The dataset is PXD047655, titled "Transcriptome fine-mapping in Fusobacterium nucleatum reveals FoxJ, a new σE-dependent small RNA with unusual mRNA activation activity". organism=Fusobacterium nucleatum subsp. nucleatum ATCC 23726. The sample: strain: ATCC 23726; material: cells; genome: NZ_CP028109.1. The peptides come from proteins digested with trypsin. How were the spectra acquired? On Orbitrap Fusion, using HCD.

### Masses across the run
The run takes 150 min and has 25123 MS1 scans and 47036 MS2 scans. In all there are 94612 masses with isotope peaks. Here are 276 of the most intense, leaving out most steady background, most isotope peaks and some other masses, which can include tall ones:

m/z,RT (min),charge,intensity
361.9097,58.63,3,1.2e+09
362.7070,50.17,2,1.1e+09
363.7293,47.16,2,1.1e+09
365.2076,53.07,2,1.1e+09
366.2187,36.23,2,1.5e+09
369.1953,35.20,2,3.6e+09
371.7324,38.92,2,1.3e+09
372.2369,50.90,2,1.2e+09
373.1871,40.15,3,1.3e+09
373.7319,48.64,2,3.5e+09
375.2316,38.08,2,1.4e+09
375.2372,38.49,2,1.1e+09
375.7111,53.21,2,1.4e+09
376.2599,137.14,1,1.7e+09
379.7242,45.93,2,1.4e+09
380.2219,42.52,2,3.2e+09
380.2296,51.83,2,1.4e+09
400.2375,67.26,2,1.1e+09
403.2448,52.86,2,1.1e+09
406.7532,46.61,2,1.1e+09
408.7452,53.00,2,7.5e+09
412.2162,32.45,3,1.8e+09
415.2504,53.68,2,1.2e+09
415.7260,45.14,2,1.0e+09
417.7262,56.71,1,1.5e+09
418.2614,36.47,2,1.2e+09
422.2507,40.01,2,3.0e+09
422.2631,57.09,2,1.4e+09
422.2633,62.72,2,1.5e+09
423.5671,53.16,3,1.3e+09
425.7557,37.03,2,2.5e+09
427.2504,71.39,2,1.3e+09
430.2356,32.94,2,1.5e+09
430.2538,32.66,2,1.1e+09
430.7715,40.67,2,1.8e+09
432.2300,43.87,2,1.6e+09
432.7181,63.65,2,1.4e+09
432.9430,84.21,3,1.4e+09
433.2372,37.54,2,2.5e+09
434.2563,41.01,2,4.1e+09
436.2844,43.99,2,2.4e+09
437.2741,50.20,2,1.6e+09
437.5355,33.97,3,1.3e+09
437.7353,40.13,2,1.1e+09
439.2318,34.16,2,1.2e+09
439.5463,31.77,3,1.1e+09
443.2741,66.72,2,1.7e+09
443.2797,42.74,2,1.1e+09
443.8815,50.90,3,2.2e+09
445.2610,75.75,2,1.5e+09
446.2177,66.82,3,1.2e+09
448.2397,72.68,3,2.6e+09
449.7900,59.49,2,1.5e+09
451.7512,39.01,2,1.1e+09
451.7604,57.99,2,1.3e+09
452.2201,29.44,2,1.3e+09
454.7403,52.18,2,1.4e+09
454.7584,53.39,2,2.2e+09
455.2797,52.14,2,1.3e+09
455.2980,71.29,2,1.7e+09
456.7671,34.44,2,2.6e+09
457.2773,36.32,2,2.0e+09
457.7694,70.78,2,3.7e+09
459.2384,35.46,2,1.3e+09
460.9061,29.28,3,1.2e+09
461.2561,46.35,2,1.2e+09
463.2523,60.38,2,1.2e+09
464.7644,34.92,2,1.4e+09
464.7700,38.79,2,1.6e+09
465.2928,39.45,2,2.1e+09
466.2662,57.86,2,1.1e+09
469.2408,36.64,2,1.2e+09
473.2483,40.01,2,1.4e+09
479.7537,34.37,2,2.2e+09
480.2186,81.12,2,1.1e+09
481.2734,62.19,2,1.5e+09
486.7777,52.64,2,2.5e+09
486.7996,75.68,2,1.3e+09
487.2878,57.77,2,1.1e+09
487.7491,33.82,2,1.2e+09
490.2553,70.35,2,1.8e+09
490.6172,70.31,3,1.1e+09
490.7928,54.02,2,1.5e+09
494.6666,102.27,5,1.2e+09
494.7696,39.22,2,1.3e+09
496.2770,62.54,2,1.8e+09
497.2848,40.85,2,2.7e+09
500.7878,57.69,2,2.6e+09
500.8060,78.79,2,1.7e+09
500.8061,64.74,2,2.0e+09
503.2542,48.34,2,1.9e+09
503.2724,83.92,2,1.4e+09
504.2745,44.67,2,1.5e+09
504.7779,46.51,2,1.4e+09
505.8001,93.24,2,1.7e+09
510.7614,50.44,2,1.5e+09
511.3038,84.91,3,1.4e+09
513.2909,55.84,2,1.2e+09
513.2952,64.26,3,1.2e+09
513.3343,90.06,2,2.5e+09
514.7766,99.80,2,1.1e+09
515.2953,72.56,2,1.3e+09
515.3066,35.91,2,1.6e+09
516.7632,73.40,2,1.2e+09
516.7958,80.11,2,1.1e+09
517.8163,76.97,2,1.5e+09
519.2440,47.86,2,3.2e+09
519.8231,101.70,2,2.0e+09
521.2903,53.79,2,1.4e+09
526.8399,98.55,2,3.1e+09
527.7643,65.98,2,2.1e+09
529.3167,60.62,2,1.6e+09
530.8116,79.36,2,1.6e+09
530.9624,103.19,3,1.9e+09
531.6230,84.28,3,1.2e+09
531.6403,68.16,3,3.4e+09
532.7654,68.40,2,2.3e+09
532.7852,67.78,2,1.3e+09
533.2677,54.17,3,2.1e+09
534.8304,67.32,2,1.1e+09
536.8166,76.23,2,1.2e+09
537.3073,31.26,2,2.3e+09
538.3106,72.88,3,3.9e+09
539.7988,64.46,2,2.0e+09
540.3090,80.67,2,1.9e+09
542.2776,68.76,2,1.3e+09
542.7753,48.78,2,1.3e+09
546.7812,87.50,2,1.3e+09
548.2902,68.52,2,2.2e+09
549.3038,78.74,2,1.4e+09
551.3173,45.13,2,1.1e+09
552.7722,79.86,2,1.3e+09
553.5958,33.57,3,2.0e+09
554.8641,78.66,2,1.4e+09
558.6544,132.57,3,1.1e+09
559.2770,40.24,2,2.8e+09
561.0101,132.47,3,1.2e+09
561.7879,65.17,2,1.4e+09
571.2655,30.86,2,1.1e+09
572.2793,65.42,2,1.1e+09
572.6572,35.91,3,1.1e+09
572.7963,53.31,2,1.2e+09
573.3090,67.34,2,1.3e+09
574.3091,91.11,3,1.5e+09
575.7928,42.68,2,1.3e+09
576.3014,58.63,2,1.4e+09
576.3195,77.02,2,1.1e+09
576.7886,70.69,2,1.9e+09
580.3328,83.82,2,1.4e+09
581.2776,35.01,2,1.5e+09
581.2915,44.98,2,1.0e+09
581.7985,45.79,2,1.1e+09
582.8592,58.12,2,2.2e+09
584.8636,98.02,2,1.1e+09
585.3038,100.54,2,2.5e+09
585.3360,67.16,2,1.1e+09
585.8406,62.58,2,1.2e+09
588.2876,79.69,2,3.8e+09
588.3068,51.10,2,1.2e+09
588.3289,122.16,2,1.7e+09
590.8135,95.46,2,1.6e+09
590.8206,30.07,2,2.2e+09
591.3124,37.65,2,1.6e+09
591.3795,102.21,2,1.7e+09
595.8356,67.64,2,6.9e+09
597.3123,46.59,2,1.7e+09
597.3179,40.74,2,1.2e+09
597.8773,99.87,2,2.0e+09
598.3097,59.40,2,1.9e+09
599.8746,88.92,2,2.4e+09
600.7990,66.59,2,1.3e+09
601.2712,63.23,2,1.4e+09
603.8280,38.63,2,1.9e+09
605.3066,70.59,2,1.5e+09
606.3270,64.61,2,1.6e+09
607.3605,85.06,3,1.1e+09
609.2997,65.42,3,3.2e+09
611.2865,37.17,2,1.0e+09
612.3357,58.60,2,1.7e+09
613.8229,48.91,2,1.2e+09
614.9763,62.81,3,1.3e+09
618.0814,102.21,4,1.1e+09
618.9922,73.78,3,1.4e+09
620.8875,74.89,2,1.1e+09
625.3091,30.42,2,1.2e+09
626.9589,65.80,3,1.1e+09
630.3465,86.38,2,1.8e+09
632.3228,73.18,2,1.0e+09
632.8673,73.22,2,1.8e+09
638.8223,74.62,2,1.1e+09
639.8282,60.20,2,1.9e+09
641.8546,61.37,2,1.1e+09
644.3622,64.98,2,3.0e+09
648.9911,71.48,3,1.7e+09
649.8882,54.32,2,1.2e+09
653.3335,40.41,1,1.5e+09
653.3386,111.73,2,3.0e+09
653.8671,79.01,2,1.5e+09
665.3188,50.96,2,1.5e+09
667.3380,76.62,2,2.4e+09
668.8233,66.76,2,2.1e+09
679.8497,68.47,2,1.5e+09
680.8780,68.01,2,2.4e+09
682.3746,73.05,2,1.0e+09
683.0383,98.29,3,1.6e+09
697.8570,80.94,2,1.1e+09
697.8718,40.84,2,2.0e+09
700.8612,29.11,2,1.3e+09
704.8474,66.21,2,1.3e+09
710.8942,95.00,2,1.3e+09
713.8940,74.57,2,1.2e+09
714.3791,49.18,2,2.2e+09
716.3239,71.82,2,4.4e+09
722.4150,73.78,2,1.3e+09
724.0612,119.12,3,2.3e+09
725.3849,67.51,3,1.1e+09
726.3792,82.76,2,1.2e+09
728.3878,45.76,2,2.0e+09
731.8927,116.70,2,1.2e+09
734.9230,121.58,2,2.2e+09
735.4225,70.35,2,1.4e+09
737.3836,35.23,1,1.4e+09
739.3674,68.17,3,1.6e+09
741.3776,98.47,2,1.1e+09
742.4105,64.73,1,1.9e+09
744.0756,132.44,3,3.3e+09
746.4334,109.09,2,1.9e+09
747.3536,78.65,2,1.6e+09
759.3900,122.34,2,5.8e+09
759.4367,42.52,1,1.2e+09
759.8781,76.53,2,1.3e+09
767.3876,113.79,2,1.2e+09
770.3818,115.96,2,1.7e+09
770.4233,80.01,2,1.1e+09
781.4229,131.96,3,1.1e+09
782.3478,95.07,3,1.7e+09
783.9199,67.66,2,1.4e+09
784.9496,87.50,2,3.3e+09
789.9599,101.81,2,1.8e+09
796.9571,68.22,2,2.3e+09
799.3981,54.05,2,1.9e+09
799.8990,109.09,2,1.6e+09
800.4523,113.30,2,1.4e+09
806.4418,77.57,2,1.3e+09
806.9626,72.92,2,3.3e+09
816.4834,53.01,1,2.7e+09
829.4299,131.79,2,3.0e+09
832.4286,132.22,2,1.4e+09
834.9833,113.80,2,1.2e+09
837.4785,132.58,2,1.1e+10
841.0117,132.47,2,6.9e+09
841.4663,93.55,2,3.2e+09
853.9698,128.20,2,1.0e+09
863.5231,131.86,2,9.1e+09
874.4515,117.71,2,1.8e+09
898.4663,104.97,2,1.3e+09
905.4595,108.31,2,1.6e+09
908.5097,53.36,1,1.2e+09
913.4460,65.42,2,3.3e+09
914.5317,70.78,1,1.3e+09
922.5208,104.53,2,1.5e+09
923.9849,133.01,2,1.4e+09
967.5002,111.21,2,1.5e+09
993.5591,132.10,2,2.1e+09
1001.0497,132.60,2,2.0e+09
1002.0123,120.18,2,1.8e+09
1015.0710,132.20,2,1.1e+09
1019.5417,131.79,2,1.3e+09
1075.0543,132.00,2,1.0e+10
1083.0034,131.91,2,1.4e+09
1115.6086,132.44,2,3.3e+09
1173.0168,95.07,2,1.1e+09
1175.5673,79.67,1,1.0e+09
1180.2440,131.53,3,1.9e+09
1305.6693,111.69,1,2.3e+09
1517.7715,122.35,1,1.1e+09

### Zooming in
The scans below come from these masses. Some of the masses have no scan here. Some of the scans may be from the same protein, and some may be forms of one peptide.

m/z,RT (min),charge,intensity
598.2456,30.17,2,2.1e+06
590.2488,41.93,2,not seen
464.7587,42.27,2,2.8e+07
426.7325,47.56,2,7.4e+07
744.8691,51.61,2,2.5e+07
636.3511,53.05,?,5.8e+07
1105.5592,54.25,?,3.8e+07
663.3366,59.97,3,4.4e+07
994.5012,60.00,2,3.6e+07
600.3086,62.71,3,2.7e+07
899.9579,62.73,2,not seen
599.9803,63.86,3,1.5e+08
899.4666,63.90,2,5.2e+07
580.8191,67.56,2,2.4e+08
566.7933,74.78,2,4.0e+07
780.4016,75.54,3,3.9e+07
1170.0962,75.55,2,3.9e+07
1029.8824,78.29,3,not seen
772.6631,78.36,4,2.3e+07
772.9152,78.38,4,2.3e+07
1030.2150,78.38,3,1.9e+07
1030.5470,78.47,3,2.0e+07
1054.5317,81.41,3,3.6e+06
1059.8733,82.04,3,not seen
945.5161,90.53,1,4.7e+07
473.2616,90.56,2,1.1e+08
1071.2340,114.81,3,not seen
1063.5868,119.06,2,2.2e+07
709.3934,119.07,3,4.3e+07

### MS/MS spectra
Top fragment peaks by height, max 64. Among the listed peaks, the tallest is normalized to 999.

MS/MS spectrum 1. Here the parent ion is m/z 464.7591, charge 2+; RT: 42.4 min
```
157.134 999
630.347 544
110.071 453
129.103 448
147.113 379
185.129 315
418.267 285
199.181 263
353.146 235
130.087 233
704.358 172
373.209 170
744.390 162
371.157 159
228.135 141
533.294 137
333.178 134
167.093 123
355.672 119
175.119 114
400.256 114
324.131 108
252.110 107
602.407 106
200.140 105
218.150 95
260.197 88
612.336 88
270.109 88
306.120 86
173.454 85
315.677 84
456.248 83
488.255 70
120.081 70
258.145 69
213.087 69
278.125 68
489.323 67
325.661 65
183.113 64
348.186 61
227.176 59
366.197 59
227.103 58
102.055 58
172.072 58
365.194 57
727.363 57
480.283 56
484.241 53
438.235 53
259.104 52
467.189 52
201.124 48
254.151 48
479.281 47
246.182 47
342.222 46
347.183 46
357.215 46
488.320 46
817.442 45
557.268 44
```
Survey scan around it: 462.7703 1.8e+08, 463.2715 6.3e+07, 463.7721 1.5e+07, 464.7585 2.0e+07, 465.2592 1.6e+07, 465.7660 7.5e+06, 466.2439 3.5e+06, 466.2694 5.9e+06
What it could be:
* LAYTSFVK, 0.80
Source protein: a variant or close relative of Outer membrane autotransporter barrel domain protein (HMPREF0397_0489, D5RBA4), if the peptide is right
Interpreted peaks:
  120.081 imm(F)
  129.103 y1-H2O
  130.087 y1-NH3
  147.113 y1
  157.134 a2
  185.129 b2
  246.182 y2
  456.248 prec-NH3 2+
  480.283 y4
  727.363 y6-NH3
  744.390 y6

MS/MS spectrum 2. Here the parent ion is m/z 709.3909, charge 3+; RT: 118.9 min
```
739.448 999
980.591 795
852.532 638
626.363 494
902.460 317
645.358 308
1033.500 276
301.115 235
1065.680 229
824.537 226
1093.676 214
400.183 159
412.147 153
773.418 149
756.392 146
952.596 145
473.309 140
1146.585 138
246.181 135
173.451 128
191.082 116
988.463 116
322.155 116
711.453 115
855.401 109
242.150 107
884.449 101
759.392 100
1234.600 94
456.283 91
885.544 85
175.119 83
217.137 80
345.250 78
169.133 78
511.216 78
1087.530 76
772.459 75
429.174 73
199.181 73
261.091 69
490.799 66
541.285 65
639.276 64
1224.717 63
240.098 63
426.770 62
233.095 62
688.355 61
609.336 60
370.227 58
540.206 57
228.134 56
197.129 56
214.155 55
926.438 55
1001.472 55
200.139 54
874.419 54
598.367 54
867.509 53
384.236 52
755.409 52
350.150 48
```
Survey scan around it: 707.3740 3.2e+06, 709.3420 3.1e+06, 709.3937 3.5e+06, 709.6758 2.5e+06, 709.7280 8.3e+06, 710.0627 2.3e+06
What it could be:
* NLRLELIQLMEQGDQVVK, 0.99
Source protein: Outer membrane autotransporter barrel domain protein (HMPREF0397_0489, D5RBA4)
Interpreted peaks:
  200.139 a2
  214.155 IQ-CO internal
  228.134 b2
  233.095 ME-CO internal
  242.150 IQ internal
  246.181 y2
  261.091 ME internal
  301.115 QGD internal
  345.250 y3
  370.227 b6 2+
  384.236 b3
  400.183 GDQV internal
  426.770 b7 2+
  429.174 QGDQ internal
  456.283 y4-NH3
  473.309 y4
  490.799 b8 2+
  598.367 a5
  609.336 b5-NH3
  626.363 b5
  645.358 y6
  711.453 a6
  739.448 b6
  755.409 y7-H2O
  756.392 y7-NH3
  773.418 y7
  824.537 a7
  852.532 b7
  884.449 y8-H2O
  902.460 y8
  952.596 a8
  980.591 b8
  1033.500 y9
  1065.680 a9
  1093.676 b9
  1146.585 y10
  1224.717 b10
Looks chimeric with: YWASLGDVFVNDAFGTAHR (3+), giving y1 175.119, b2 350.150, y5 541.285, y6 688.355, y7 759.392, y8 874.419, y9 988.463, y10 1087.530, y11 1234.600

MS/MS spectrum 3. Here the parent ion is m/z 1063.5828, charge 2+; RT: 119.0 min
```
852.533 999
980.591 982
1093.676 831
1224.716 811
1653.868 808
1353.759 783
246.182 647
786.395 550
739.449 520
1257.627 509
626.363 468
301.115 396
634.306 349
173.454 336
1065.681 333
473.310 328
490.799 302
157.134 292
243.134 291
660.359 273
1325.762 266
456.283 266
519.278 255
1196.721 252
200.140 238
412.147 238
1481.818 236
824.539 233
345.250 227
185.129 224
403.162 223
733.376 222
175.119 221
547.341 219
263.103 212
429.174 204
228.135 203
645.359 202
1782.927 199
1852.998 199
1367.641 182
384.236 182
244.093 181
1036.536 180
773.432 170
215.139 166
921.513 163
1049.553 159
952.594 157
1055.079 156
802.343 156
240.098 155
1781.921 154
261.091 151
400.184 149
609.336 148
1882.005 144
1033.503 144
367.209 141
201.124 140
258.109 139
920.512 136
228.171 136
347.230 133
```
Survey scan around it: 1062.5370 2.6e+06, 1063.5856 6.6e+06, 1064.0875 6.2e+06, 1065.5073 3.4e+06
Same neutral mass as scan 2, at another charge and at about the same time. The peaks in common include scan 2's b8, b9, b10, y2, y3, y4, y6 and y9.
What it could be:
* NLRLELIQLMEQGDQVVK, 0.99
Source protein: Outer membrane autotransporter barrel domain protein (HMPREF0397_0489, D5RBA4)
Interpreted peaks:
  200.140 a2
  215.139 LE-CO internal
  228.135 b2
  228.171 y2-H2O
  240.098 EQ-H2O internal
  243.134 LE internal
  244.093 DQ internal
  246.182 y2
  258.109 EQ internal
  261.091 ME internal
  301.115 QGD internal
  345.250 y3
  367.209 b3-NH3
  384.236 b3
  400.184 GDQV internal
  429.174 QGDQ internal
  456.283 y4-NH3
  473.310 y4
  547.341 b9 2+
  609.336 b5-NH3
  626.363 b5
  645.359 y6
  739.449 b6
  824.539 a7
  852.533 b7
  952.594 a8
  980.591 b8
  1033.503 y9
  1055.079 prec-NH3 2+
  1065.681 a9
  1093.676 b9
  1196.721 a10
  1224.716 b10
  1257.627 y11-NH3
  1325.762 a11
  1353.759 b11
  1481.818 b12
  1653.868 b14
  1781.921 b15
  1782.927 b15 isotope
  1882.005 y16-NH3

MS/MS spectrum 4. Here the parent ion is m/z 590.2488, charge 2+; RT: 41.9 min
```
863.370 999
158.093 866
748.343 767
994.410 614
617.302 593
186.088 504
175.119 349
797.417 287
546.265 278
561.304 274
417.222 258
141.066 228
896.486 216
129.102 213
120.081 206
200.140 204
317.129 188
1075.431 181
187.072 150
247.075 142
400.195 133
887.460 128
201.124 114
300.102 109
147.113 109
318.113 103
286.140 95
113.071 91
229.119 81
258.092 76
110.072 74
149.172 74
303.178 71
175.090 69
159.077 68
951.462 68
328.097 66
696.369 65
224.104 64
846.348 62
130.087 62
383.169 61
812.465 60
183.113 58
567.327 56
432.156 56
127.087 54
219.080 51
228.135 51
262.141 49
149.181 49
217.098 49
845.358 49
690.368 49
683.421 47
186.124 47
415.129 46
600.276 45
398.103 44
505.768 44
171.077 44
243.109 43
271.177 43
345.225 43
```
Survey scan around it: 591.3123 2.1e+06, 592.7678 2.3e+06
What it could be:
* NAMDMAENQR, 0.99
Source protein: Outer membrane autotransporter barrel domain protein (HMPREF0397_0489, D5RBA4)
Interpreted peaks:
  158.093 a2
  175.119 y1
  186.088 b2
  219.080 MD-CO internal
  243.109 NQ internal
  247.075 MD internal
  300.102 b3-NH3
  303.178 y2
  317.129 b3
  318.113 AMD internal
  400.195 y3-NH3
  415.129 b4-NH3
  417.222 y3
  432.156 b4
  546.265 y4
  600.276 y5-NH3
  617.302 y5
  748.343 y6
  845.358 y7-H2O
  846.348 y7-NH3
  863.370 y7
  994.410 y8

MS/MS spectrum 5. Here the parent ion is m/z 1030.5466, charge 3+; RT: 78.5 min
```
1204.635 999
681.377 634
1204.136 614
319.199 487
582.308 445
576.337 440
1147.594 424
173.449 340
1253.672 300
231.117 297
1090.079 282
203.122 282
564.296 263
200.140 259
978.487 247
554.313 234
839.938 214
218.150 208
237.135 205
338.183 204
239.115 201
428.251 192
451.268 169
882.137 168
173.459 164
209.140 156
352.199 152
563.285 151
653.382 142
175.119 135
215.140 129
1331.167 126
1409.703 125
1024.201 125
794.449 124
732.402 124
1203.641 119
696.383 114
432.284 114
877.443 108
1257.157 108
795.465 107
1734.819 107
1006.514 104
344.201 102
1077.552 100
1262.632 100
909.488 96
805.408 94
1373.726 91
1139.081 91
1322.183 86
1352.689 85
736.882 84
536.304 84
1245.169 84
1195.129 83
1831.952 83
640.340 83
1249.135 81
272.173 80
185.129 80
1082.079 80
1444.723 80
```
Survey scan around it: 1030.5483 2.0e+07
What it could be:
* MVLTHVIN(+0.98)GETSIVTGKTVTSINDGSITAK as its M+2 isotope, 0.90
Source protein: a variant or close relative of Outer membrane autotransporter barrel domain protein (HMPREF0397_0489, D5RBA4)
Interpreted peaks:
  200.140 y2-H2O
  203.122 a2
  209.140 HV-CO internal
  215.140 LT internal
  218.150 y2
  231.117 b2
  237.135 HV internal
  239.115 TH internal
  319.199 y3
  338.183 THV internal
  344.201 b3
  352.199 LTH internal
  432.284 y4
  451.268 VLTH internal
  554.313 a5
  564.296 b5-H2O
  576.337 y6
  582.308 b5
  653.382 a6
  681.377 b6
  805.408 y8
  909.488 b8
  1024.201 prec-NH3 3+
  1077.552 b10-H2O
  1090.079 y22 2+
  1139.081 y23-NH3 2+
  1147.594 y23 2+
  1195.129 y24-H2O 2+
  1204.136 y24 2+
  1204.635 y24 2+ isotope
  1253.672 y25 2+

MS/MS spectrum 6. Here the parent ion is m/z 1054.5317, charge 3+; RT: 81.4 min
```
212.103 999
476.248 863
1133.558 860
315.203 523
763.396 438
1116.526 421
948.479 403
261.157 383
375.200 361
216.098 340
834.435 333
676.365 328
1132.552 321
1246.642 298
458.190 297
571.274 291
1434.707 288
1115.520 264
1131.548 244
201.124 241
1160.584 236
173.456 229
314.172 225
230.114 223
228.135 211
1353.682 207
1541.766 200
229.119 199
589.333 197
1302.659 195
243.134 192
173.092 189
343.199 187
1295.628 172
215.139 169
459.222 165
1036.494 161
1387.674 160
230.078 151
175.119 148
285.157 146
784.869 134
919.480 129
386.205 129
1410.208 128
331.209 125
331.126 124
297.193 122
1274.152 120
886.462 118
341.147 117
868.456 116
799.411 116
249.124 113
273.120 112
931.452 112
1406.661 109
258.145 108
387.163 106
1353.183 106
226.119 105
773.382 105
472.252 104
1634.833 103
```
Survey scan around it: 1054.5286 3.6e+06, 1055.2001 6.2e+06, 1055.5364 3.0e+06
What it could be:
* ATGINTGNININSKESIGMLGQNASSITNNK, 0.99
Source protein: a variant or close relative of Outer membrane autotransporter barrel domain protein (HMPREF0397_0489, D5RBA4)
Interpreted peaks:
  173.092 b2
  201.124 SI internal
  212.103 b3-H2O
  215.139 IT internal
  216.098 NT internal
  228.135 IN internal
  230.114 b3
  258.145 KE internal
  261.157 y2
  273.120 NTG internal
  285.157 GIN internal
  315.203 a4
  343.199 b4
  375.200 y3
  386.205 TGIN internal
  387.163 NTGN internal
  459.222 y4-NH3
  476.248 y4
  589.333 y5
  676.365 y6
  763.396 y7
  834.435 y8
  931.452 y9-NH3
  948.479 y9
  1116.526 y11-NH3
  1133.558 y11
  1160.584 y22 2+
  1246.642 y12
  1274.152 y24 2+
  1302.659 y25 2+
  1353.183 y26 2+
  1353.682 y26 2+ isotope
  1410.208 y27 2+
  1434.707 y14
  1634.833 y16

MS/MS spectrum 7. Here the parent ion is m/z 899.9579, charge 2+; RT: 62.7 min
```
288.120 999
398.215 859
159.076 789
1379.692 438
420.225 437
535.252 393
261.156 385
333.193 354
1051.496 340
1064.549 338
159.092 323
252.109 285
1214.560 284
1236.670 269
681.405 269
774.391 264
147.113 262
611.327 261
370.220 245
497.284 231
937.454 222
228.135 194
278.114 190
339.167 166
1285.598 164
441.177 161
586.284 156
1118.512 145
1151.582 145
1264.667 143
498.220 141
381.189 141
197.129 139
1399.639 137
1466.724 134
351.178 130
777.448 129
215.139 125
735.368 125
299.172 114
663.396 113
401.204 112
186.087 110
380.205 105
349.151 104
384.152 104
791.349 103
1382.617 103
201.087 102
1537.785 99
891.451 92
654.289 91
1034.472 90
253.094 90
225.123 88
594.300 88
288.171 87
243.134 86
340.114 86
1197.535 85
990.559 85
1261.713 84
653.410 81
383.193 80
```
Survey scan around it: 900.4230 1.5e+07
What it could be:
* VGGRPLTPGNDSLN(+0.98)SWK, 0.99
Source protein: Outer membrane autotransporter barrel domain protein (HMPREF0397_0489, D5RBA4)
Interpreted peaks:
  147.113 y1
  159.092 imm(W)
  333.193 y2
  370.220 b4
  384.152 PGND internal
  420.225 y3
  535.252 y4
  653.410 a7
  663.396 b7-H2O
  681.405 b7
  735.368 y6
  891.451 prec-NH3 2+
  1064.549 b11
  1118.512 y10
  1151.582 b12
  1236.670 a13
  1264.667 b13
  1379.692 b14
  1466.724 b15

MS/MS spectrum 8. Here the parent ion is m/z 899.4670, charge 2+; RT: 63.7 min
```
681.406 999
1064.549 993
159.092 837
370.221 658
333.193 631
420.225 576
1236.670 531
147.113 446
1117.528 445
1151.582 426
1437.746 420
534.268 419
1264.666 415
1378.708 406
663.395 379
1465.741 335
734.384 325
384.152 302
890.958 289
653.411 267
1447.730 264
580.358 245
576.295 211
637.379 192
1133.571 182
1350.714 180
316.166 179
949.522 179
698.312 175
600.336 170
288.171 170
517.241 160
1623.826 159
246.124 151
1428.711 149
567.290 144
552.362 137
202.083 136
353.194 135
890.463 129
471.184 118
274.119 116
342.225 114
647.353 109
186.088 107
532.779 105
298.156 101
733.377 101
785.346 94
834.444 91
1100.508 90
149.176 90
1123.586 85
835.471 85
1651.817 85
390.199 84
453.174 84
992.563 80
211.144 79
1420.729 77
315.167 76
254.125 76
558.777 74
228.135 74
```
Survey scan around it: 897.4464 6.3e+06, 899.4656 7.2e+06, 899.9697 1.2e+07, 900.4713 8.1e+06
Relative to scan 7, this peptide measures about 0.98 Da lighter. The peaks in common include scan 7's b4, b7, b11, b12, b13, y1, y2 and y3. Moved by the same mass: scan 7's b14 to 1378.708, b15 to 1465.741, y4 to 534.268, y6 to 734.384, y10 to 1117.528.
What it could be:
* VGGRPLTPGNDSLNSWK, 0.99
Source protein: Outer membrane autotransporter barrel domain protein (HMPREF0397_0489, D5RBA4)
Interpreted peaks:
  147.113 y1
  159.092 imm(W)
  202.083 NS internal
  211.144 PL internal
  228.135 LN internal
  246.124 SW-CO internal
  274.119 SW internal
  315.167 SLN internal
  316.166 y2-NH3
  333.193 y2
  342.225 a4
  353.194 b4-NH3
  370.221 b4
  384.152 PGND internal
  420.225 y3
  471.184 PGNDS internal
  517.241 y4-NH3
  532.779 b11 2+
  534.268 y4
  552.362 a6
  567.290 b12-H2O 2+
  576.295 b12 2+
  580.358 b6
  647.353 y5
  653.411 a7
  663.395 b7-H2O
  681.406 b7
  733.377 b15 2+
  734.384 y6
  890.463 prec-H2O 2+
  890.958 prec-NH3 2+
  949.522 b10
  1064.549 b11
  1100.508 y10-NH3
  1117.528 y10
  1123.586 a12
  1133.571 b12-H2O
  1151.582 b12
  1236.670 a13
  1264.666 b13
  1350.714 a14
  1378.708 b14
  1428.711 y13
  1437.746 a15
  1447.730 b15-H2O
  1465.741 b15
  1623.826 y15-H2O
  1651.817 b16

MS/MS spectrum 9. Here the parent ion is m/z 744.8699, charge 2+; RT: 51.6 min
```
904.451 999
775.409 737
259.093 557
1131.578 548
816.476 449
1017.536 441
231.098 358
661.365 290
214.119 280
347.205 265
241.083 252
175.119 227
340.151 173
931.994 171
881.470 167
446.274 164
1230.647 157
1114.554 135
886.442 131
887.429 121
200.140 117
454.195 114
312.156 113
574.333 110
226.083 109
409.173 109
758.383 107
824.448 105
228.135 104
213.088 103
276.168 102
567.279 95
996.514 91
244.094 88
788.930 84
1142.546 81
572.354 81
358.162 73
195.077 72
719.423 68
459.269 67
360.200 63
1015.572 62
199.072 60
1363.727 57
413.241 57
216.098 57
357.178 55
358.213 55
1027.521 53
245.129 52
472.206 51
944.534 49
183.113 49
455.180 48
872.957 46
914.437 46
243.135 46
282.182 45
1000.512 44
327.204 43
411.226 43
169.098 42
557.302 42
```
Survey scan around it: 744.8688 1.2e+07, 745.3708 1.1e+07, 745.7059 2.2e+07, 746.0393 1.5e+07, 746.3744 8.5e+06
What it could be:
* EEVNLENSQVATR, 0.99
Source protein: Outer membrane autotransporter barrel domain protein (HMPREF0397_0489, D5RBA4)
Interpreted peaks:
  175.119 y1
  200.140 NL-CO internal
  214.119 VN internal
  216.098 SQ internal
  226.083 EN-H2O internal
  228.135 NL internal
  231.098 a2
  241.083 b2-H2O
  243.135 LE internal
  244.094 EN internal
  259.093 b2
  276.168 y2
  327.204 VNL internal
  340.151 b3-H2O
  347.205 y3
  357.178 NLE internal
  358.162 b3
  446.274 y4
  454.195 b4-H2O
  455.180 b4-NH3
  472.206 b4
  557.302 y5-NH3
  567.279 b5-H2O
  574.333 y5
  661.365 y6
  758.383 y7-NH3
  775.409 y7
  886.442 y8-H2O
  887.429 y8-NH3
  904.451 y8
  1000.512 y9-NH3
  1017.536 y9
  1114.554 y10-NH3
  1131.578 y10
  1142.546 b10
  1230.647 y11

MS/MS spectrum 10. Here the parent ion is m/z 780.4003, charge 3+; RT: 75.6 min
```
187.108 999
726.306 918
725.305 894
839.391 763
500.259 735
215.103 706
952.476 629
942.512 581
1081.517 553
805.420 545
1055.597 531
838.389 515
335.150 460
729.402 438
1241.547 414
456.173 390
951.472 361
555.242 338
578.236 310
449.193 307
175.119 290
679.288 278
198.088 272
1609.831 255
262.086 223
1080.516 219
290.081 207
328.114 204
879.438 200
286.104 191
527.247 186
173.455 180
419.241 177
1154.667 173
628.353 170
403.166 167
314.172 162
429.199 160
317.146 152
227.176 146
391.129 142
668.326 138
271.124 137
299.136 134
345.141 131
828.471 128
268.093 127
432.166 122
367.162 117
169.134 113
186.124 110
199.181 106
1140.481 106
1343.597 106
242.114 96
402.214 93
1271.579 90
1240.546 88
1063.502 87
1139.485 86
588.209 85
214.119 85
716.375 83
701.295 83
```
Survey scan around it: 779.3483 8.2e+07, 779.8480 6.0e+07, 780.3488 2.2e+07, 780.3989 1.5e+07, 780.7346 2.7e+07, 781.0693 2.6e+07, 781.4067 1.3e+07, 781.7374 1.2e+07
What it could be:
* DVVDSTIPDDQVINVTKPNNR, 0.99
Source protein: Outer membrane autotransporter barrel domain protein (HMPREF0397_0489, D5RBA4)
Interpreted peaks:
  175.119 y1
  187.108 a2
  215.103 b2
  314.172 b3
  328.114 PDD internal
  429.199 b4
  456.173 PDDQ internal
  500.259 y4
  555.242 PDDQV internal
  628.353 y5
  668.326 PDDQVI internal
  729.402 y6
  805.420 y14 2+
  828.471 y7
  942.512 y8
  1055.597 y9
  1154.667 y10
  1609.831 y14
Looks chimeric with: GSATC(+57.02)ELIFENC(+57.02)R (2+), giving b4 317.146, y2 335.150, y3 449.193, y4 578.236, y5 725.305, y6 838.389, y7 951.472, y8 1080.516, y9 1240.546

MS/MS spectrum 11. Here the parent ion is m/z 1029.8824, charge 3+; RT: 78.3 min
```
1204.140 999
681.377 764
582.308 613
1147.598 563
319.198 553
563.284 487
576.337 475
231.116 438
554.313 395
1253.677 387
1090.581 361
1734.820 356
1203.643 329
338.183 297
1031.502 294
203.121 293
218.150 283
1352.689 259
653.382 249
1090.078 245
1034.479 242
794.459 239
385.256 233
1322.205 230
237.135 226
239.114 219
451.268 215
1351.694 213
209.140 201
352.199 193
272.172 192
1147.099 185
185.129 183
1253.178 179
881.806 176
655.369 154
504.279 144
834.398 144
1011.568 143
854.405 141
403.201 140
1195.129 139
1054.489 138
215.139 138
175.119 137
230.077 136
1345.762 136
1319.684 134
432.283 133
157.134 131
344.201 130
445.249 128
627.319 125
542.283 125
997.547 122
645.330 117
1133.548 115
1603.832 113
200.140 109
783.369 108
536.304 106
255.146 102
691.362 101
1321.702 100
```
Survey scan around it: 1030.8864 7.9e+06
What it could be:
* MVLTHVIN(+0.98)GETSIVTGKTVTSINDGSITAK, 0.40
* MVLTHVINGETSIVTGKTVTSINDGSITAK as its M+1 isotope, 0.15
* MVLTHVINGETSIVTGKTVTSIN(+0.98)DGSITAK, 0.15
Source protein: a variant or close relative of Outer membrane autotransporter barrel domain protein (HMPREF0397_0489, D5RBA4), if the peptide is right
Interpreted peaks under the best match:
  200.140 y2-H2O
  203.121 a2
  209.140 HV-CO internal
  215.139 LT internal
  218.150 y2
  230.077 ND internal
  231.116 b2
  237.135 HV internal
  239.114 TH internal
  319.198 y3
  338.183 THV internal
  344.201 b3
  352.199 LTH internal
  432.283 y4
  445.249 b4
  451.268 VLTH internal
  554.313 a5
  576.337 y6
  582.308 b5
  645.330 y13-NH3 2+
  653.382 a6
  681.377 b6
  691.362 y7
  794.459 b7
  1090.078 y22 2+
  1090.581 y22 2+ isotope
  1147.598 y23 2+
  1195.129 y24-H2O 2+
  1204.140 y24 2+
  1253.677 y25 2+
  1319.684 b26-H2O 2+
  1322.205 y26 2+

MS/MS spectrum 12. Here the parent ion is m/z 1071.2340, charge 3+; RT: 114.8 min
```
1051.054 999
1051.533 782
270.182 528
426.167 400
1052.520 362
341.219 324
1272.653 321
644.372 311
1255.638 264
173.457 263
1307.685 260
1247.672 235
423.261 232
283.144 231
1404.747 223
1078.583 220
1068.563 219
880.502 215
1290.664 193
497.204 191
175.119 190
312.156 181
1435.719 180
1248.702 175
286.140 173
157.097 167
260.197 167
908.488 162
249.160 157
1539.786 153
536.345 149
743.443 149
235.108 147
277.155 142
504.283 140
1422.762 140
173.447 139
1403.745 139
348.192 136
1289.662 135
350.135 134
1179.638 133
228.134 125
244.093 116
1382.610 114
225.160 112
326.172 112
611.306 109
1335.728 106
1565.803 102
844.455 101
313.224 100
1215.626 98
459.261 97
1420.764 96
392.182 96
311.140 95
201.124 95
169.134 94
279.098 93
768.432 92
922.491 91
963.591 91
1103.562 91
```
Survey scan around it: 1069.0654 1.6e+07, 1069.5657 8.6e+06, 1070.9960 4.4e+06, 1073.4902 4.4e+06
What it could be:
* GVLAYLENSKFISHLGNLGATQNTM(+15.99)LYLK, 0.90
Source protein: a variant or close relative of Outer membrane autotransporter barrel domain protein (HMPREF0397_0489, D5RBA4)
Interpreted peaks:
  157.097 b2
  260.197 y2
  270.182 b3
  313.224 a4
  341.219 b4
  348.192 LAY internal
  423.261 y3
  504.283 b5
  536.345 y4
  922.491 b17 2+
  1255.638 y11
  1289.662 y23-NH3 2+
  1335.728 b12
  1404.747 b13-H2O
  1422.762 b13
  1539.786 y14

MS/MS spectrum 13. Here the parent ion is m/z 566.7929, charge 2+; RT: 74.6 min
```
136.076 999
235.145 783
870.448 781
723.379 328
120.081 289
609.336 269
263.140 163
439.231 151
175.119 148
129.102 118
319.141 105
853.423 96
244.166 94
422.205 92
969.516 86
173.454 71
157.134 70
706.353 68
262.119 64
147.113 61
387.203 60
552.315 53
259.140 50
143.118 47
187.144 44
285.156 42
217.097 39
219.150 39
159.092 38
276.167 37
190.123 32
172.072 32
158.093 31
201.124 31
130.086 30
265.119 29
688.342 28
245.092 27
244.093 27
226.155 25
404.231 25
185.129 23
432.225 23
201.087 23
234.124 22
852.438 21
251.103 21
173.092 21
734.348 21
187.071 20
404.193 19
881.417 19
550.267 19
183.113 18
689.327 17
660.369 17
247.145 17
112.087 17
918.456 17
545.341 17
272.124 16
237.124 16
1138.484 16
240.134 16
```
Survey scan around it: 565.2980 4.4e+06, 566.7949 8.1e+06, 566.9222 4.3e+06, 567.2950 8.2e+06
What it could be:
* YVFNGIYTR, 0.99
Source protein: Outer membrane autotransporter barrel domain protein (HMPREF0397_0489, D5RBA4)
Interpreted peaks:
  112.087 imm(R-NH3)
  120.081 imm(F)
  136.076 imm(Y)
  158.093 y1-NH3
  172.072 NG internal
  175.119 y1
  219.150 VF-CO internal
  234.124 FN-CO internal
  235.145 a2
  237.124 YT-CO internal
  247.145 VF internal
  259.140 y2-NH3
  262.119 FN internal
  263.140 b2
  265.119 YT internal
  276.167 y2
  285.156 NGI internal
  319.141 FNG internal
  422.205 y3-NH3
  432.225 FNGI internal
  439.231 y3
  552.315 y4
  609.336 y5
  706.353 y6-NH3
  723.379 y6
  852.438 y7-H2O
  853.423 y7-NH3
  870.448 y7
  969.516 y8

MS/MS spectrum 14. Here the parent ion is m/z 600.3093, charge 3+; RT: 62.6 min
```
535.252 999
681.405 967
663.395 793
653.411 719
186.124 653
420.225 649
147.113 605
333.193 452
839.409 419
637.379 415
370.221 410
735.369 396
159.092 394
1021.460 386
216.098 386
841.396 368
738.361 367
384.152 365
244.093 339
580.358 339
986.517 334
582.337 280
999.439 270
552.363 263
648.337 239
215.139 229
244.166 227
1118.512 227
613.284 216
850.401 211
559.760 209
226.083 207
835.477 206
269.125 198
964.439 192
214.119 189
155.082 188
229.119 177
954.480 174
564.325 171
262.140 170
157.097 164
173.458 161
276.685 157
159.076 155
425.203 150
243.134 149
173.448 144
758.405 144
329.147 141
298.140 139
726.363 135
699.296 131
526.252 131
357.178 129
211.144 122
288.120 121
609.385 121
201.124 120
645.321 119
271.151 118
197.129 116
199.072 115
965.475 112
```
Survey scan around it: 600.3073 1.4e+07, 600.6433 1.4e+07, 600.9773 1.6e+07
Same neutral mass as scan 7, in a different charge state and at about the same time. Shared peaks include that scan's b4, b7, y1, y2, y3, y4, y6 and y10.
What it could be:
* VGGRPLTPGNDSLN(+0.98)SWK, 0.99
Source protein: Outer membrane autotransporter barrel domain protein (HMPREF0397_0489, D5RBA4)
Interpreted peaks:
  147.113 y1
  155.082 PG internal
  157.097 b2
  159.092 imm(W)
  186.124 a3
  197.129 LT-H2O internal
  201.124 SL internal
  211.144 PL internal
  214.119 b3
  215.139 LT internal
  229.119 LN(+0.98) internal
  269.125 PGN internal
  271.151 GGR internal
  333.193 y2
  370.221 b4
  384.152 PGND internal
  420.225 y3
  535.252 y4
  552.363 a6
  559.760 y10 2+
  580.358 b6
  648.337 y5
  653.411 a7
  663.395 b7-H2O
  681.405 b7
  735.369 y6
  835.477 b9
  850.401 y7
  964.439 y8
  1021.460 y9
  1118.512 y10

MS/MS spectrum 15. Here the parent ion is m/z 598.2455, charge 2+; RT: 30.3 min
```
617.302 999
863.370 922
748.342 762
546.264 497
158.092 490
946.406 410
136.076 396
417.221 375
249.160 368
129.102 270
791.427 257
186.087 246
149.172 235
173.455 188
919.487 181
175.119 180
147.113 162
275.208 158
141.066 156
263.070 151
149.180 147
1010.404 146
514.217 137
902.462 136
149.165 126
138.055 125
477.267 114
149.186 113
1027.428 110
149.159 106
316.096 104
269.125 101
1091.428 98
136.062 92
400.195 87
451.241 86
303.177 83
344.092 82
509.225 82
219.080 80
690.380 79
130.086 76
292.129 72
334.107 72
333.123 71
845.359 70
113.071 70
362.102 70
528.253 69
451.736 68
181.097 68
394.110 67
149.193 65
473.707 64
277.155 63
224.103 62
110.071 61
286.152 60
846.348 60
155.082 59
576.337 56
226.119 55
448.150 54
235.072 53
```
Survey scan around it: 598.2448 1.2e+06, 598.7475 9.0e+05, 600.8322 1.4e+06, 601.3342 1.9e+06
Against scan 4, the neutral mass is about 15.99 Da heavier. Recurring here: that scan's b2, y1, y2, y3, y4, y5, y6 and y7. Shifted by that mass: that scan's b3 to 333.123, b4 to 448.150, y8 to 1010.404.
What it could be:
* NAM(+15.99)DMAENQR, 0.99
Source protein: Outer membrane autotransporter barrel domain protein (HMPREF0397_0489, D5RBA4)
Interpreted peaks:
  158.092 a2
  175.119 y1
  186.087 b2
  219.080 AM(+15.99) internal
  263.070 M(+15.99)D internal
  269.125 b3-CH4SO
  286.152 y2-NH3
  303.177 y2
  316.096 b3-NH3
  333.123 b3
  334.107 AM(+15.99)D internal
  394.110 M(+15.99)DM internal
  400.195 y3-NH3
  417.221 y3
  448.150 b4
  528.253 y4-H2O
  546.264 y4
  617.302 y5
  748.342 y6
  845.359 y7-H2O
  846.348 y7-NH3
  863.370 y7
  946.406 y8-CH4SO
  1010.404 y8
Looks chimeric with: LYQTNVSDKK (2+), giving y1 147.113, y2 275.208, b2 277.155, y4 477.267, y5 576.337, y6 690.380, y7 791.427, y8 919.487

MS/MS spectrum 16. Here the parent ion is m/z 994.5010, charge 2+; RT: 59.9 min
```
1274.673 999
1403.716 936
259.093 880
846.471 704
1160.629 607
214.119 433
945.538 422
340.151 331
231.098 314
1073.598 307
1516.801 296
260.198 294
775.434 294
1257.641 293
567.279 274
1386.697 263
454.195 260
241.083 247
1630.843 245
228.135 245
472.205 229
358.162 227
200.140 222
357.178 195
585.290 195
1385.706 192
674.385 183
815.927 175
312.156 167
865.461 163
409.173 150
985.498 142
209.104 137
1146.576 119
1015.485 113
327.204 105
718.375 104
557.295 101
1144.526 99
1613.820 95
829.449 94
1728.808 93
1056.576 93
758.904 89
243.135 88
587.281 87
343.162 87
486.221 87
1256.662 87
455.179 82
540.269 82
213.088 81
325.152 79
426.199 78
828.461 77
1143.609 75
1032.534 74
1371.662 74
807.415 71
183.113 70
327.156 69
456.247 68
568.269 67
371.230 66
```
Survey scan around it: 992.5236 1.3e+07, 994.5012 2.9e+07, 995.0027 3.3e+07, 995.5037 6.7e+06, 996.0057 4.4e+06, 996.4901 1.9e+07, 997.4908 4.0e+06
Compared with scan 9, the neutral mass is about 499.26 Da heavier. The peaks in common include that scan's b2, b3 and b4. Moved by the same mass: scan 9's y1 to 674.385 (y5 here), y2 to 775.434 (y6 here), y3 to 846.471 (y7 here), y4 to 945.538 (y8 here), y5 to 1073.598 (y9 here).
What it could be:
* EEVNLENSQVATREELK, 0.99
Source protein: Outer membrane autotransporter barrel domain protein (HMPREF0397_0489, D5RBA4)
Interpreted peaks:
  200.140 NL-CO internal
  214.119 VN internal
  228.135 NL internal
  231.098 a2
  241.083 b2-H2O
  243.135 LE internal
  259.093 b2
  260.198 y2
  325.152 EVN-H2O internal
  327.204 VNL internal
  340.151 b3-H2O
  343.162 EVN internal
  357.178 NLE internal
  358.162 b3
  371.230 y3-H2O
  454.195 b4-H2O
  455.179 b4-NH3
  456.247 EVNL internal
  472.205 b4
  557.295 a5
  567.279 b5-H2O
  568.269 b5-NH3
  585.290 b5
  674.385 y5
  758.904 y13 2+
  775.434 y6
  807.415 y14-NH3 2+
  815.927 y14 2+
  828.461 y7-H2O
  829.449 y7-NH3
  846.471 y7
  865.461 y15 2+
  945.538 y8
  985.498 prec-H2O 2+
  1056.576 y9-NH3
  1073.598 y9
  1143.609 y10-NH3
  1160.629 y10
  1256.662 y11-H2O
  1257.641 y11-NH3
  1274.673 y11
  1385.706 y12-H2O
  1386.697 y12-NH3
  1403.716 y12
  1516.801 y13
  1613.820 y14-NH3
  1630.843 y14
  1728.808 b15

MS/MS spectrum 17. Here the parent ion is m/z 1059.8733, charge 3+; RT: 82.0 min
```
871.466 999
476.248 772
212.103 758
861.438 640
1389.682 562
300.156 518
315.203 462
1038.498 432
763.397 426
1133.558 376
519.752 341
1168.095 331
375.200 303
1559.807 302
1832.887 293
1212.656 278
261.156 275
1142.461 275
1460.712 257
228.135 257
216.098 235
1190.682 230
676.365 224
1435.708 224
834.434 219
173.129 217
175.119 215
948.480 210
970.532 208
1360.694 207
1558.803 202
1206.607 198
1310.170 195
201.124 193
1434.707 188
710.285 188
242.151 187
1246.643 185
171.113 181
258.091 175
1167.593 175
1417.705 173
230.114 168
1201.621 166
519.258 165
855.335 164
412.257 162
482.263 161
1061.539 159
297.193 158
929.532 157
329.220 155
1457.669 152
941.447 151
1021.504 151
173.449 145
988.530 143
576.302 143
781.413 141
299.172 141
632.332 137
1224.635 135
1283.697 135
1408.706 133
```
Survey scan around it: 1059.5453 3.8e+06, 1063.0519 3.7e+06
Against scan 6, the neutral mass is about 16.02 Da heavier. Recurring here: that scan's y3, y4, y6, y7, y8, y9, y11 and y12.
What it could be:
* ATGINTGNININSKESIGM(+15.99)LGQNASSITNNK, 0.90
Source protein: a variant or close relative of Outer membrane autotransporter barrel domain protein (HMPREF0397_0489, D5RBA4)
Interpreted peaks:
  212.103 b3-H2O
  230.114 b3
  261.156 y2
  299.172 LGQ internal
  375.200 y3
  476.248 y4
  676.365 y6
  763.397 y7
  834.434 y8
  948.480 y9
  1133.558 y11
  1246.643 y12

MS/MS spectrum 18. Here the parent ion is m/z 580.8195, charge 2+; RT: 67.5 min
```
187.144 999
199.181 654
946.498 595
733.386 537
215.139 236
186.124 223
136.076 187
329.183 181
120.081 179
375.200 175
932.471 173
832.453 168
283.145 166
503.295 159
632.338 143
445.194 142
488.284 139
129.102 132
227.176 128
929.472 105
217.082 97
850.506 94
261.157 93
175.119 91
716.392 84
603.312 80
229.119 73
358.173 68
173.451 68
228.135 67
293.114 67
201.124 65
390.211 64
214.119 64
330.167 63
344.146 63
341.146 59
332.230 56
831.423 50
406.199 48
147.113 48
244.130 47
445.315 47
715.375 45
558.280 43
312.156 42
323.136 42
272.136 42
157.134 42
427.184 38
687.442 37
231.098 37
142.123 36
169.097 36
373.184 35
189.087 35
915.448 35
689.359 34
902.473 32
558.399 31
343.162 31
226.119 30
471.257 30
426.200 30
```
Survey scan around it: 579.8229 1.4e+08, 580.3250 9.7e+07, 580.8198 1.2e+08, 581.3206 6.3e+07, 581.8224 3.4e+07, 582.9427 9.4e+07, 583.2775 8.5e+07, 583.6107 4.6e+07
What it could be:
* TINVTELTNR, 0.99
Source protein: Outer membrane autotransporter barrel domain protein (HMPREF0397_0489, D5RBA4)
Interpreted peaks:
  175.119 y1
  186.124 NV-CO internal
  187.144 a2
  201.124 VT internal
  214.119 NV internal
  215.139 b2
  228.135 IN internal
  231.098 TE internal
  272.136 y2-NH3
  312.156 b3-NH3
  329.183 b3
  330.167 VTE internal
  373.184 y3-NH3
  390.211 y3
  503.295 y4
  632.338 y5
  715.375 y6-H2O
  733.386 y6
  832.453 y7
  929.472 y8-NH3
  946.498 y8
Looks chimeric with: IITDLDLNNK (2+), giving y1 147.113, b2 227.176, y2 261.157, y3 375.200, y4 488.284, y5 603.312, y6 716.392, y7 831.423, y8 932.471

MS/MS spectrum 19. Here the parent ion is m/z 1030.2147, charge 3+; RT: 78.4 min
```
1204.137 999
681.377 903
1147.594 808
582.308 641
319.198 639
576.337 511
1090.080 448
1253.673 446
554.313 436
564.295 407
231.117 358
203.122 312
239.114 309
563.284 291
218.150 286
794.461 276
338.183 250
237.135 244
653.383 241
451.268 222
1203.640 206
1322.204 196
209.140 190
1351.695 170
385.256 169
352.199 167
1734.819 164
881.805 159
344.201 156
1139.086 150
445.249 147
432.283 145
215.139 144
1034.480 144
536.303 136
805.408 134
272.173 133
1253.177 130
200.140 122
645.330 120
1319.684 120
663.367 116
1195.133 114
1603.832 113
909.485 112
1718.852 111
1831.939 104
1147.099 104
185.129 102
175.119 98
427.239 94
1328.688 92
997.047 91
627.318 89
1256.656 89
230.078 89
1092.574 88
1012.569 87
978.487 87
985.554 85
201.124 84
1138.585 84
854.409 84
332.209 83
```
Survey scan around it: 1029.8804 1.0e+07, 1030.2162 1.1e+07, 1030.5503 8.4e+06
What it could be:
* MVLTHVIN(+0.98)GETSIVTGKTVTSINDGSITAK as its M+1 isotope, 0.90
Source protein: a variant or close relative of Outer membrane autotransporter barrel domain protein (HMPREF0397_0489, D5RBA4)
Interpreted peaks:
  200.140 y2-H2O
  201.124 y2-NH3
  203.122 a2
  209.140 HV-CO internal
  215.139 LT internal
  218.150 y2
  230.078 ND internal
  231.117 b2
  237.135 HV internal
  239.114 TH internal
  319.198 y3
  338.183 THV internal
  344.201 b3
  352.199 LTH internal
  427.239 b4-H2O
  432.283 y4
  445.249 b4
  451.268 VLTH internal
  554.313 a5
  564.295 b5-H2O
  576.337 y6
  582.308 b5
  645.330 y13-NH3 2+
  653.383 a6
  663.367 b6-H2O
  681.377 b6
  794.461 b7
  805.408 y8
  909.485 b8
  997.047 y20 2+
  1090.080 y22 2+
  1138.585 y23-H2O 2+
  1139.086 y23-NH3 2+
  1147.594 y23 2+
  1195.133 y24-H2O 2+
  1204.137 y24 2+
  1253.673 y25 2+
  1256.656 b24 2+
  1319.684 b26-H2O 2+
  1322.204 y26 2+
  1328.688 b26 2+

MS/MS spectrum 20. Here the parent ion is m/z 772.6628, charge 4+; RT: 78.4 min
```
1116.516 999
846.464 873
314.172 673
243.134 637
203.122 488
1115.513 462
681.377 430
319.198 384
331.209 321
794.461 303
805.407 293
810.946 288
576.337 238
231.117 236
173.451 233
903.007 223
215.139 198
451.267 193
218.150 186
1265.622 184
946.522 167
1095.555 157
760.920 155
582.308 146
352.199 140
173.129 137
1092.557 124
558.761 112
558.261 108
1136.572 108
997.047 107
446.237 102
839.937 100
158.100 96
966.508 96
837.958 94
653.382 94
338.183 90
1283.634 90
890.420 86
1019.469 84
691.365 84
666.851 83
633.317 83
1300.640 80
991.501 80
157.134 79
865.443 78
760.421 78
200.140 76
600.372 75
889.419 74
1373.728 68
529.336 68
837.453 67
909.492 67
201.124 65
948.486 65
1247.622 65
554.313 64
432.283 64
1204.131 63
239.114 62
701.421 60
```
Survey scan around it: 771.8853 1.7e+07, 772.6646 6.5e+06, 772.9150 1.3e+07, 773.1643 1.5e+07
What it could be:
* MVLTHVIN(+0.98)GETSIVTGKTVTSINDGSITAK, 0.98
Source protein: a variant or close relative of Outer membrane autotransporter barrel domain protein (HMPREF0397_0489, D5RBA4)
Interpreted peaks:
  200.140 y2-H2O
  201.124 y2-NH3
  203.122 a2
  215.139 LT internal
  218.150 y2
  231.117 b2
  239.114 TH internal
  319.198 y3
  338.183 THV internal
  352.199 LTH internal
  432.283 y4
  451.267 VLTH internal
  554.313 a5
  576.337 y6
  582.308 b5
  633.317 b12-H2O 2+
  653.382 a6
  681.377 b6
  691.365 y7
  794.461 b7
  805.407 y8
  837.453 y17-H2O 2+
  837.958 y17-NH3 2+
  846.464 y17 2+
  903.007 y18 2+
  909.492 b8
  946.522 y19 2+
  966.508 b9
  997.047 y20 2+
  1095.555 b10
  1204.131 y24 2+
  1265.622 b12-H2O
  1283.634 b12

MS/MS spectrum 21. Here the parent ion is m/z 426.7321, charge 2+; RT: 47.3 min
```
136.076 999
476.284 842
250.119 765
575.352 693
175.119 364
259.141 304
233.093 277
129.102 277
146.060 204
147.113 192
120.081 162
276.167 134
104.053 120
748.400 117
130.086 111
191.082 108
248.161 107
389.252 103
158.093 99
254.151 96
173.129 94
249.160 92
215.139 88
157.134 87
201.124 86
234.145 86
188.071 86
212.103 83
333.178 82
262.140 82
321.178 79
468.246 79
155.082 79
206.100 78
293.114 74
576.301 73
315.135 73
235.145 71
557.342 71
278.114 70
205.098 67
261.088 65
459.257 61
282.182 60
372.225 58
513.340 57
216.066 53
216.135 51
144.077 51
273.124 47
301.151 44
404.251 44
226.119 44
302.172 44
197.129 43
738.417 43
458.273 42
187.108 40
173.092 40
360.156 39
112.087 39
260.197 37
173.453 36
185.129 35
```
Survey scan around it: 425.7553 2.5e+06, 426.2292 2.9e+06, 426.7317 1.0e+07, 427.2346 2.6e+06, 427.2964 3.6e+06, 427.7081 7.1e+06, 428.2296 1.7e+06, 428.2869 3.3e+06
What it could be:
* NYVSLTR, 0.99
Source protein: Outer membrane autotransporter barrel domain protein (HMPREF0397_0489, D5RBA4)
Interpreted peaks:
  112.087 imm(R-NH3)
  136.076 imm(Y)
  158.093 y1-NH3
  173.129 SL-CO internal
  175.119 y1
  187.108 VS internal
  197.129 LT-H2O internal
  201.124 SL internal
  215.139 LT internal
  250.119 a2
  259.141 y2-NH3
  261.088 b2-NH3
  276.167 y2
  278.114 b2
  302.172 SLT internal
  360.156 b3-NH3
  372.225 y3-NH3
  389.252 y3
  458.273 y4-H2O
  459.257 y4-NH3
  476.284 y4
  557.342 y5-H2O
  575.352 y5
  738.417 y6

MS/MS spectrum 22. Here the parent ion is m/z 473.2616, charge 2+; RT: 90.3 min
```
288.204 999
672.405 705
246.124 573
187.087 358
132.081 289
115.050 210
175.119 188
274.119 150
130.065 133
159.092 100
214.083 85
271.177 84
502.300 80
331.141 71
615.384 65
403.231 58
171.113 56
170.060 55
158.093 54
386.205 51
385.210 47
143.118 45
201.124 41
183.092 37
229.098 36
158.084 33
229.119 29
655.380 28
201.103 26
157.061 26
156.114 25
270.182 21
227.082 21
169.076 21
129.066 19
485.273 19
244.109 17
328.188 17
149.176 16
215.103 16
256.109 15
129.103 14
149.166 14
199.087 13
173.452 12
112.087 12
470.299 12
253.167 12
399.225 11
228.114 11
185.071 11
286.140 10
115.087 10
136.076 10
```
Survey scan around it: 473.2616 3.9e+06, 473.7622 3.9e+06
What it could be:
* SWGLVDLR, 0.99
Source protein: Outer membrane autotransporter barrel domain protein (HMPREF0397_0489, D5RBA4)
Interpreted peaks:
  112.087 imm(R-NH3)
  143.118 GL-CO internal
  158.093 y1-NH3
  159.092 imm(W)
  171.113 GL internal
  175.119 y1
  201.124 DL-CO internal
  215.103 VD internal
  229.119 DL internal
  244.109 WG internal
  246.124 a2
  256.109 b2-H2O
  270.182 GLV internal
  271.177 y2-NH3
  274.119 b2
  288.204 y2
  328.188 LVD internal
  331.141 b3
  385.210 GLVD internal
  386.205 y3-NH3
  403.231 y3
  485.273 y4-NH3
  502.300 y4
  615.384 y5
  655.380 y6-NH3
  672.405 y6

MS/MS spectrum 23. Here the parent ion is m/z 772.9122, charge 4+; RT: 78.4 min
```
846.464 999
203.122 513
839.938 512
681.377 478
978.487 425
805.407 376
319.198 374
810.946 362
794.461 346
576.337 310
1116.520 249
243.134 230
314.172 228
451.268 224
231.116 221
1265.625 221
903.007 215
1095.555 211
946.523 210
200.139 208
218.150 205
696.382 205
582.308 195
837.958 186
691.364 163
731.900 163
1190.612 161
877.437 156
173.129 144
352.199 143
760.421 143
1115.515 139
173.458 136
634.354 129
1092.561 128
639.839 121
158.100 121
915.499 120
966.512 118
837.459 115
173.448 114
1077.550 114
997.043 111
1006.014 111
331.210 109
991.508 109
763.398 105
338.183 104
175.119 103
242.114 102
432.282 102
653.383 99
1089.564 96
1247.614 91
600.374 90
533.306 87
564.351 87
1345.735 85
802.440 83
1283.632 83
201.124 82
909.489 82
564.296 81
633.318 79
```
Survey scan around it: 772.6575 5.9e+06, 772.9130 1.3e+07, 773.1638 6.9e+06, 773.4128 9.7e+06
What it could be:
* MVLTHVIN(+0.98)GETSIVTGKTVTSINDGSITAK as its M+1 isotope, 0.90
Source protein: a variant or close relative of Outer membrane autotransporter barrel domain protein (HMPREF0397_0489, D5RBA4)
Interpreted peaks:
  200.139 y2-H2O
  201.124 y2-NH3
  203.122 a2
  218.150 y2
  231.116 b2
  319.198 y3
  338.183 THV internal
  352.199 LTH internal
  432.282 y4
  451.268 VLTH internal
  564.296 b5-H2O
  576.337 y6
  582.308 b5
  633.318 b12-H2O 2+
  653.383 a6
  681.377 b6
  691.364 y7
  794.461 b7
  805.407 y8
  837.459 y17-H2O 2+
  837.958 y17-NH3 2+
  846.464 y17 2+
  903.007 y18 2+
  909.489 b8
  946.523 y19 2+
  966.512 b9
  997.043 y20 2+
  1077.550 b10-H2O
  1095.555 b10
  1265.625 b12-H2O
  1283.632 b12

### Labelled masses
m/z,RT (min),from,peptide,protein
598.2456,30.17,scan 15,NAM(+15.99)DMAENQR,Outer membrane autotransporter barrel domain protein (D5RBA4)
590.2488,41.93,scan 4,NAMDMAENQR,Outer membrane autotransporter barrel domain protein (D5RBA4)
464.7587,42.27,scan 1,LAYTSFVK (uncertain),"a variant or close relative of Outer membrane autotransporter barrel domain protein (D5RBA4), if the peptide is right"
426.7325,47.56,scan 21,NYVSLTR,Outer membrane autotransporter barrel domain protein (D5RBA4)
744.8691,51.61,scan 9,EEVNLENSQVATR,Outer membrane autotransporter barrel domain protein (D5RBA4)
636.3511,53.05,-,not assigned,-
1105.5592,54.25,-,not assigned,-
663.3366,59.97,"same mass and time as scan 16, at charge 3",EEVNLENSQVATREELK,Outer membrane autotransporter barrel domain protein (D5RBA4)
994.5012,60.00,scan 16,EEVNLENSQVATREELK,Outer membrane autotransporter barrel domain protein (D5RBA4)
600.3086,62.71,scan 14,VGGRPLTPGNDSLN(+0.98)SWK,Outer membrane autotransporter barrel domain protein (D5RBA4)
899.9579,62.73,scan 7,VGGRPLTPGNDSLN(+0.98)SWK,Outer membrane autotransporter barrel domain protein (D5RBA4)
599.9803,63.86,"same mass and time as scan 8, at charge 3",VGGRPLTPGNDSLNSWK,Outer membrane autotransporter barrel domain protein (D5RBA4)
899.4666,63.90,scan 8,VGGRPLTPGNDSLNSWK,Outer membrane autotransporter barrel domain protein (D5RBA4)
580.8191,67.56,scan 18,TINVTELTNR,Outer membrane autotransporter barrel domain protein (D5RBA4)
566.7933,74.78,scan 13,YVFNGIYTR,Outer membrane autotransporter barrel domain protein (D5RBA4)
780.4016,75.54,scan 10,DVVDSTIPDDQVINVTKPNNR,Outer membrane autotransporter barrel domain protein (D5RBA4)
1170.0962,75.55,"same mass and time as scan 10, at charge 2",DVVDSTIPDDQVINVTKPNNR,Outer membrane autotransporter barrel domain protein (D5RBA4)
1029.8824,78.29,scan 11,MVLTHVIN(+0.98)GETSIVTGKTVTSINDGSITAK (only a guess),"a variant or close relative of Outer membrane autotransporter barrel domain protein (D5RBA4), if the peptide is right"
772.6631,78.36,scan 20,MVLTHVIN(+0.98)GETSIVTGKTVTSINDGSITAK,a variant or close relative of Outer membrane autotransporter barrel domain protein (D5RBA4)
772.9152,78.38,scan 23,MVLTHVIN(+0.98)GETSIVTGKTVTSINDGSITAK as its M+1 isotope,a variant or close relative of Outer membrane autotransporter barrel domain protein (D5RBA4)
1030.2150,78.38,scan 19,MVLTHVIN(+0.98)GETSIVTGKTVTSINDGSITAK as its M+1 isotope,a variant or close relative of Outer membrane autotransporter barrel domain protein (D5RBA4)
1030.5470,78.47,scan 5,MVLTHVIN(+0.98)GETSIVTGKTVTSINDGSITAK as its M+2 isotope,a variant or close relative of Outer membrane autotransporter barrel domain protein (D5RBA4)
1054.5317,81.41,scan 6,ATGINTGNININSKESIGMLGQNASSITNNK,a variant or close relative of Outer membrane autotransporter barrel domain protein (D5RBA4)
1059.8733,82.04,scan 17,ATGINTGNININSKESIGM(+15.99)LGQNASSITNNK,a variant or close relative of Outer membrane autotransporter barrel domain protein (D5RBA4)
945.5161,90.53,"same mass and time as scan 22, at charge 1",SWGLVDLR,Outer membrane autotransporter barrel domain protein (D5RBA4)
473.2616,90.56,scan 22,SWGLVDLR,Outer membrane autotransporter barrel domain protein (D5RBA4)
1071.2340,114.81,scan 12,GVLAYLENSKFISHLGNLGATQNTM(+15.99)LYLK,a variant or close relative of Outer membrane autotransporter barrel domain protein (D5RBA4)
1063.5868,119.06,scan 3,NLRLELIQLMEQGDQVVK,Outer membrane autotransporter barrel domain protein (D5RBA4)
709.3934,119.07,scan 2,NLRLELIQLMEQGDQVVK,Outer membrane autotransporter barrel domain protein (D5RBA4)

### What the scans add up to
- Scans 2, 3, 4, 5, 6, 7, 8, 9, 10, 12, 13, 14, 15, 16, 17, 18, 19, 20, 21, 22 and 23: 13 peptides of Outer membrane autotransporter barrel domain protein (HMPREF0397_0489, D5RBA4) or of its close relatives. Scans 1 and 11 may belong here too.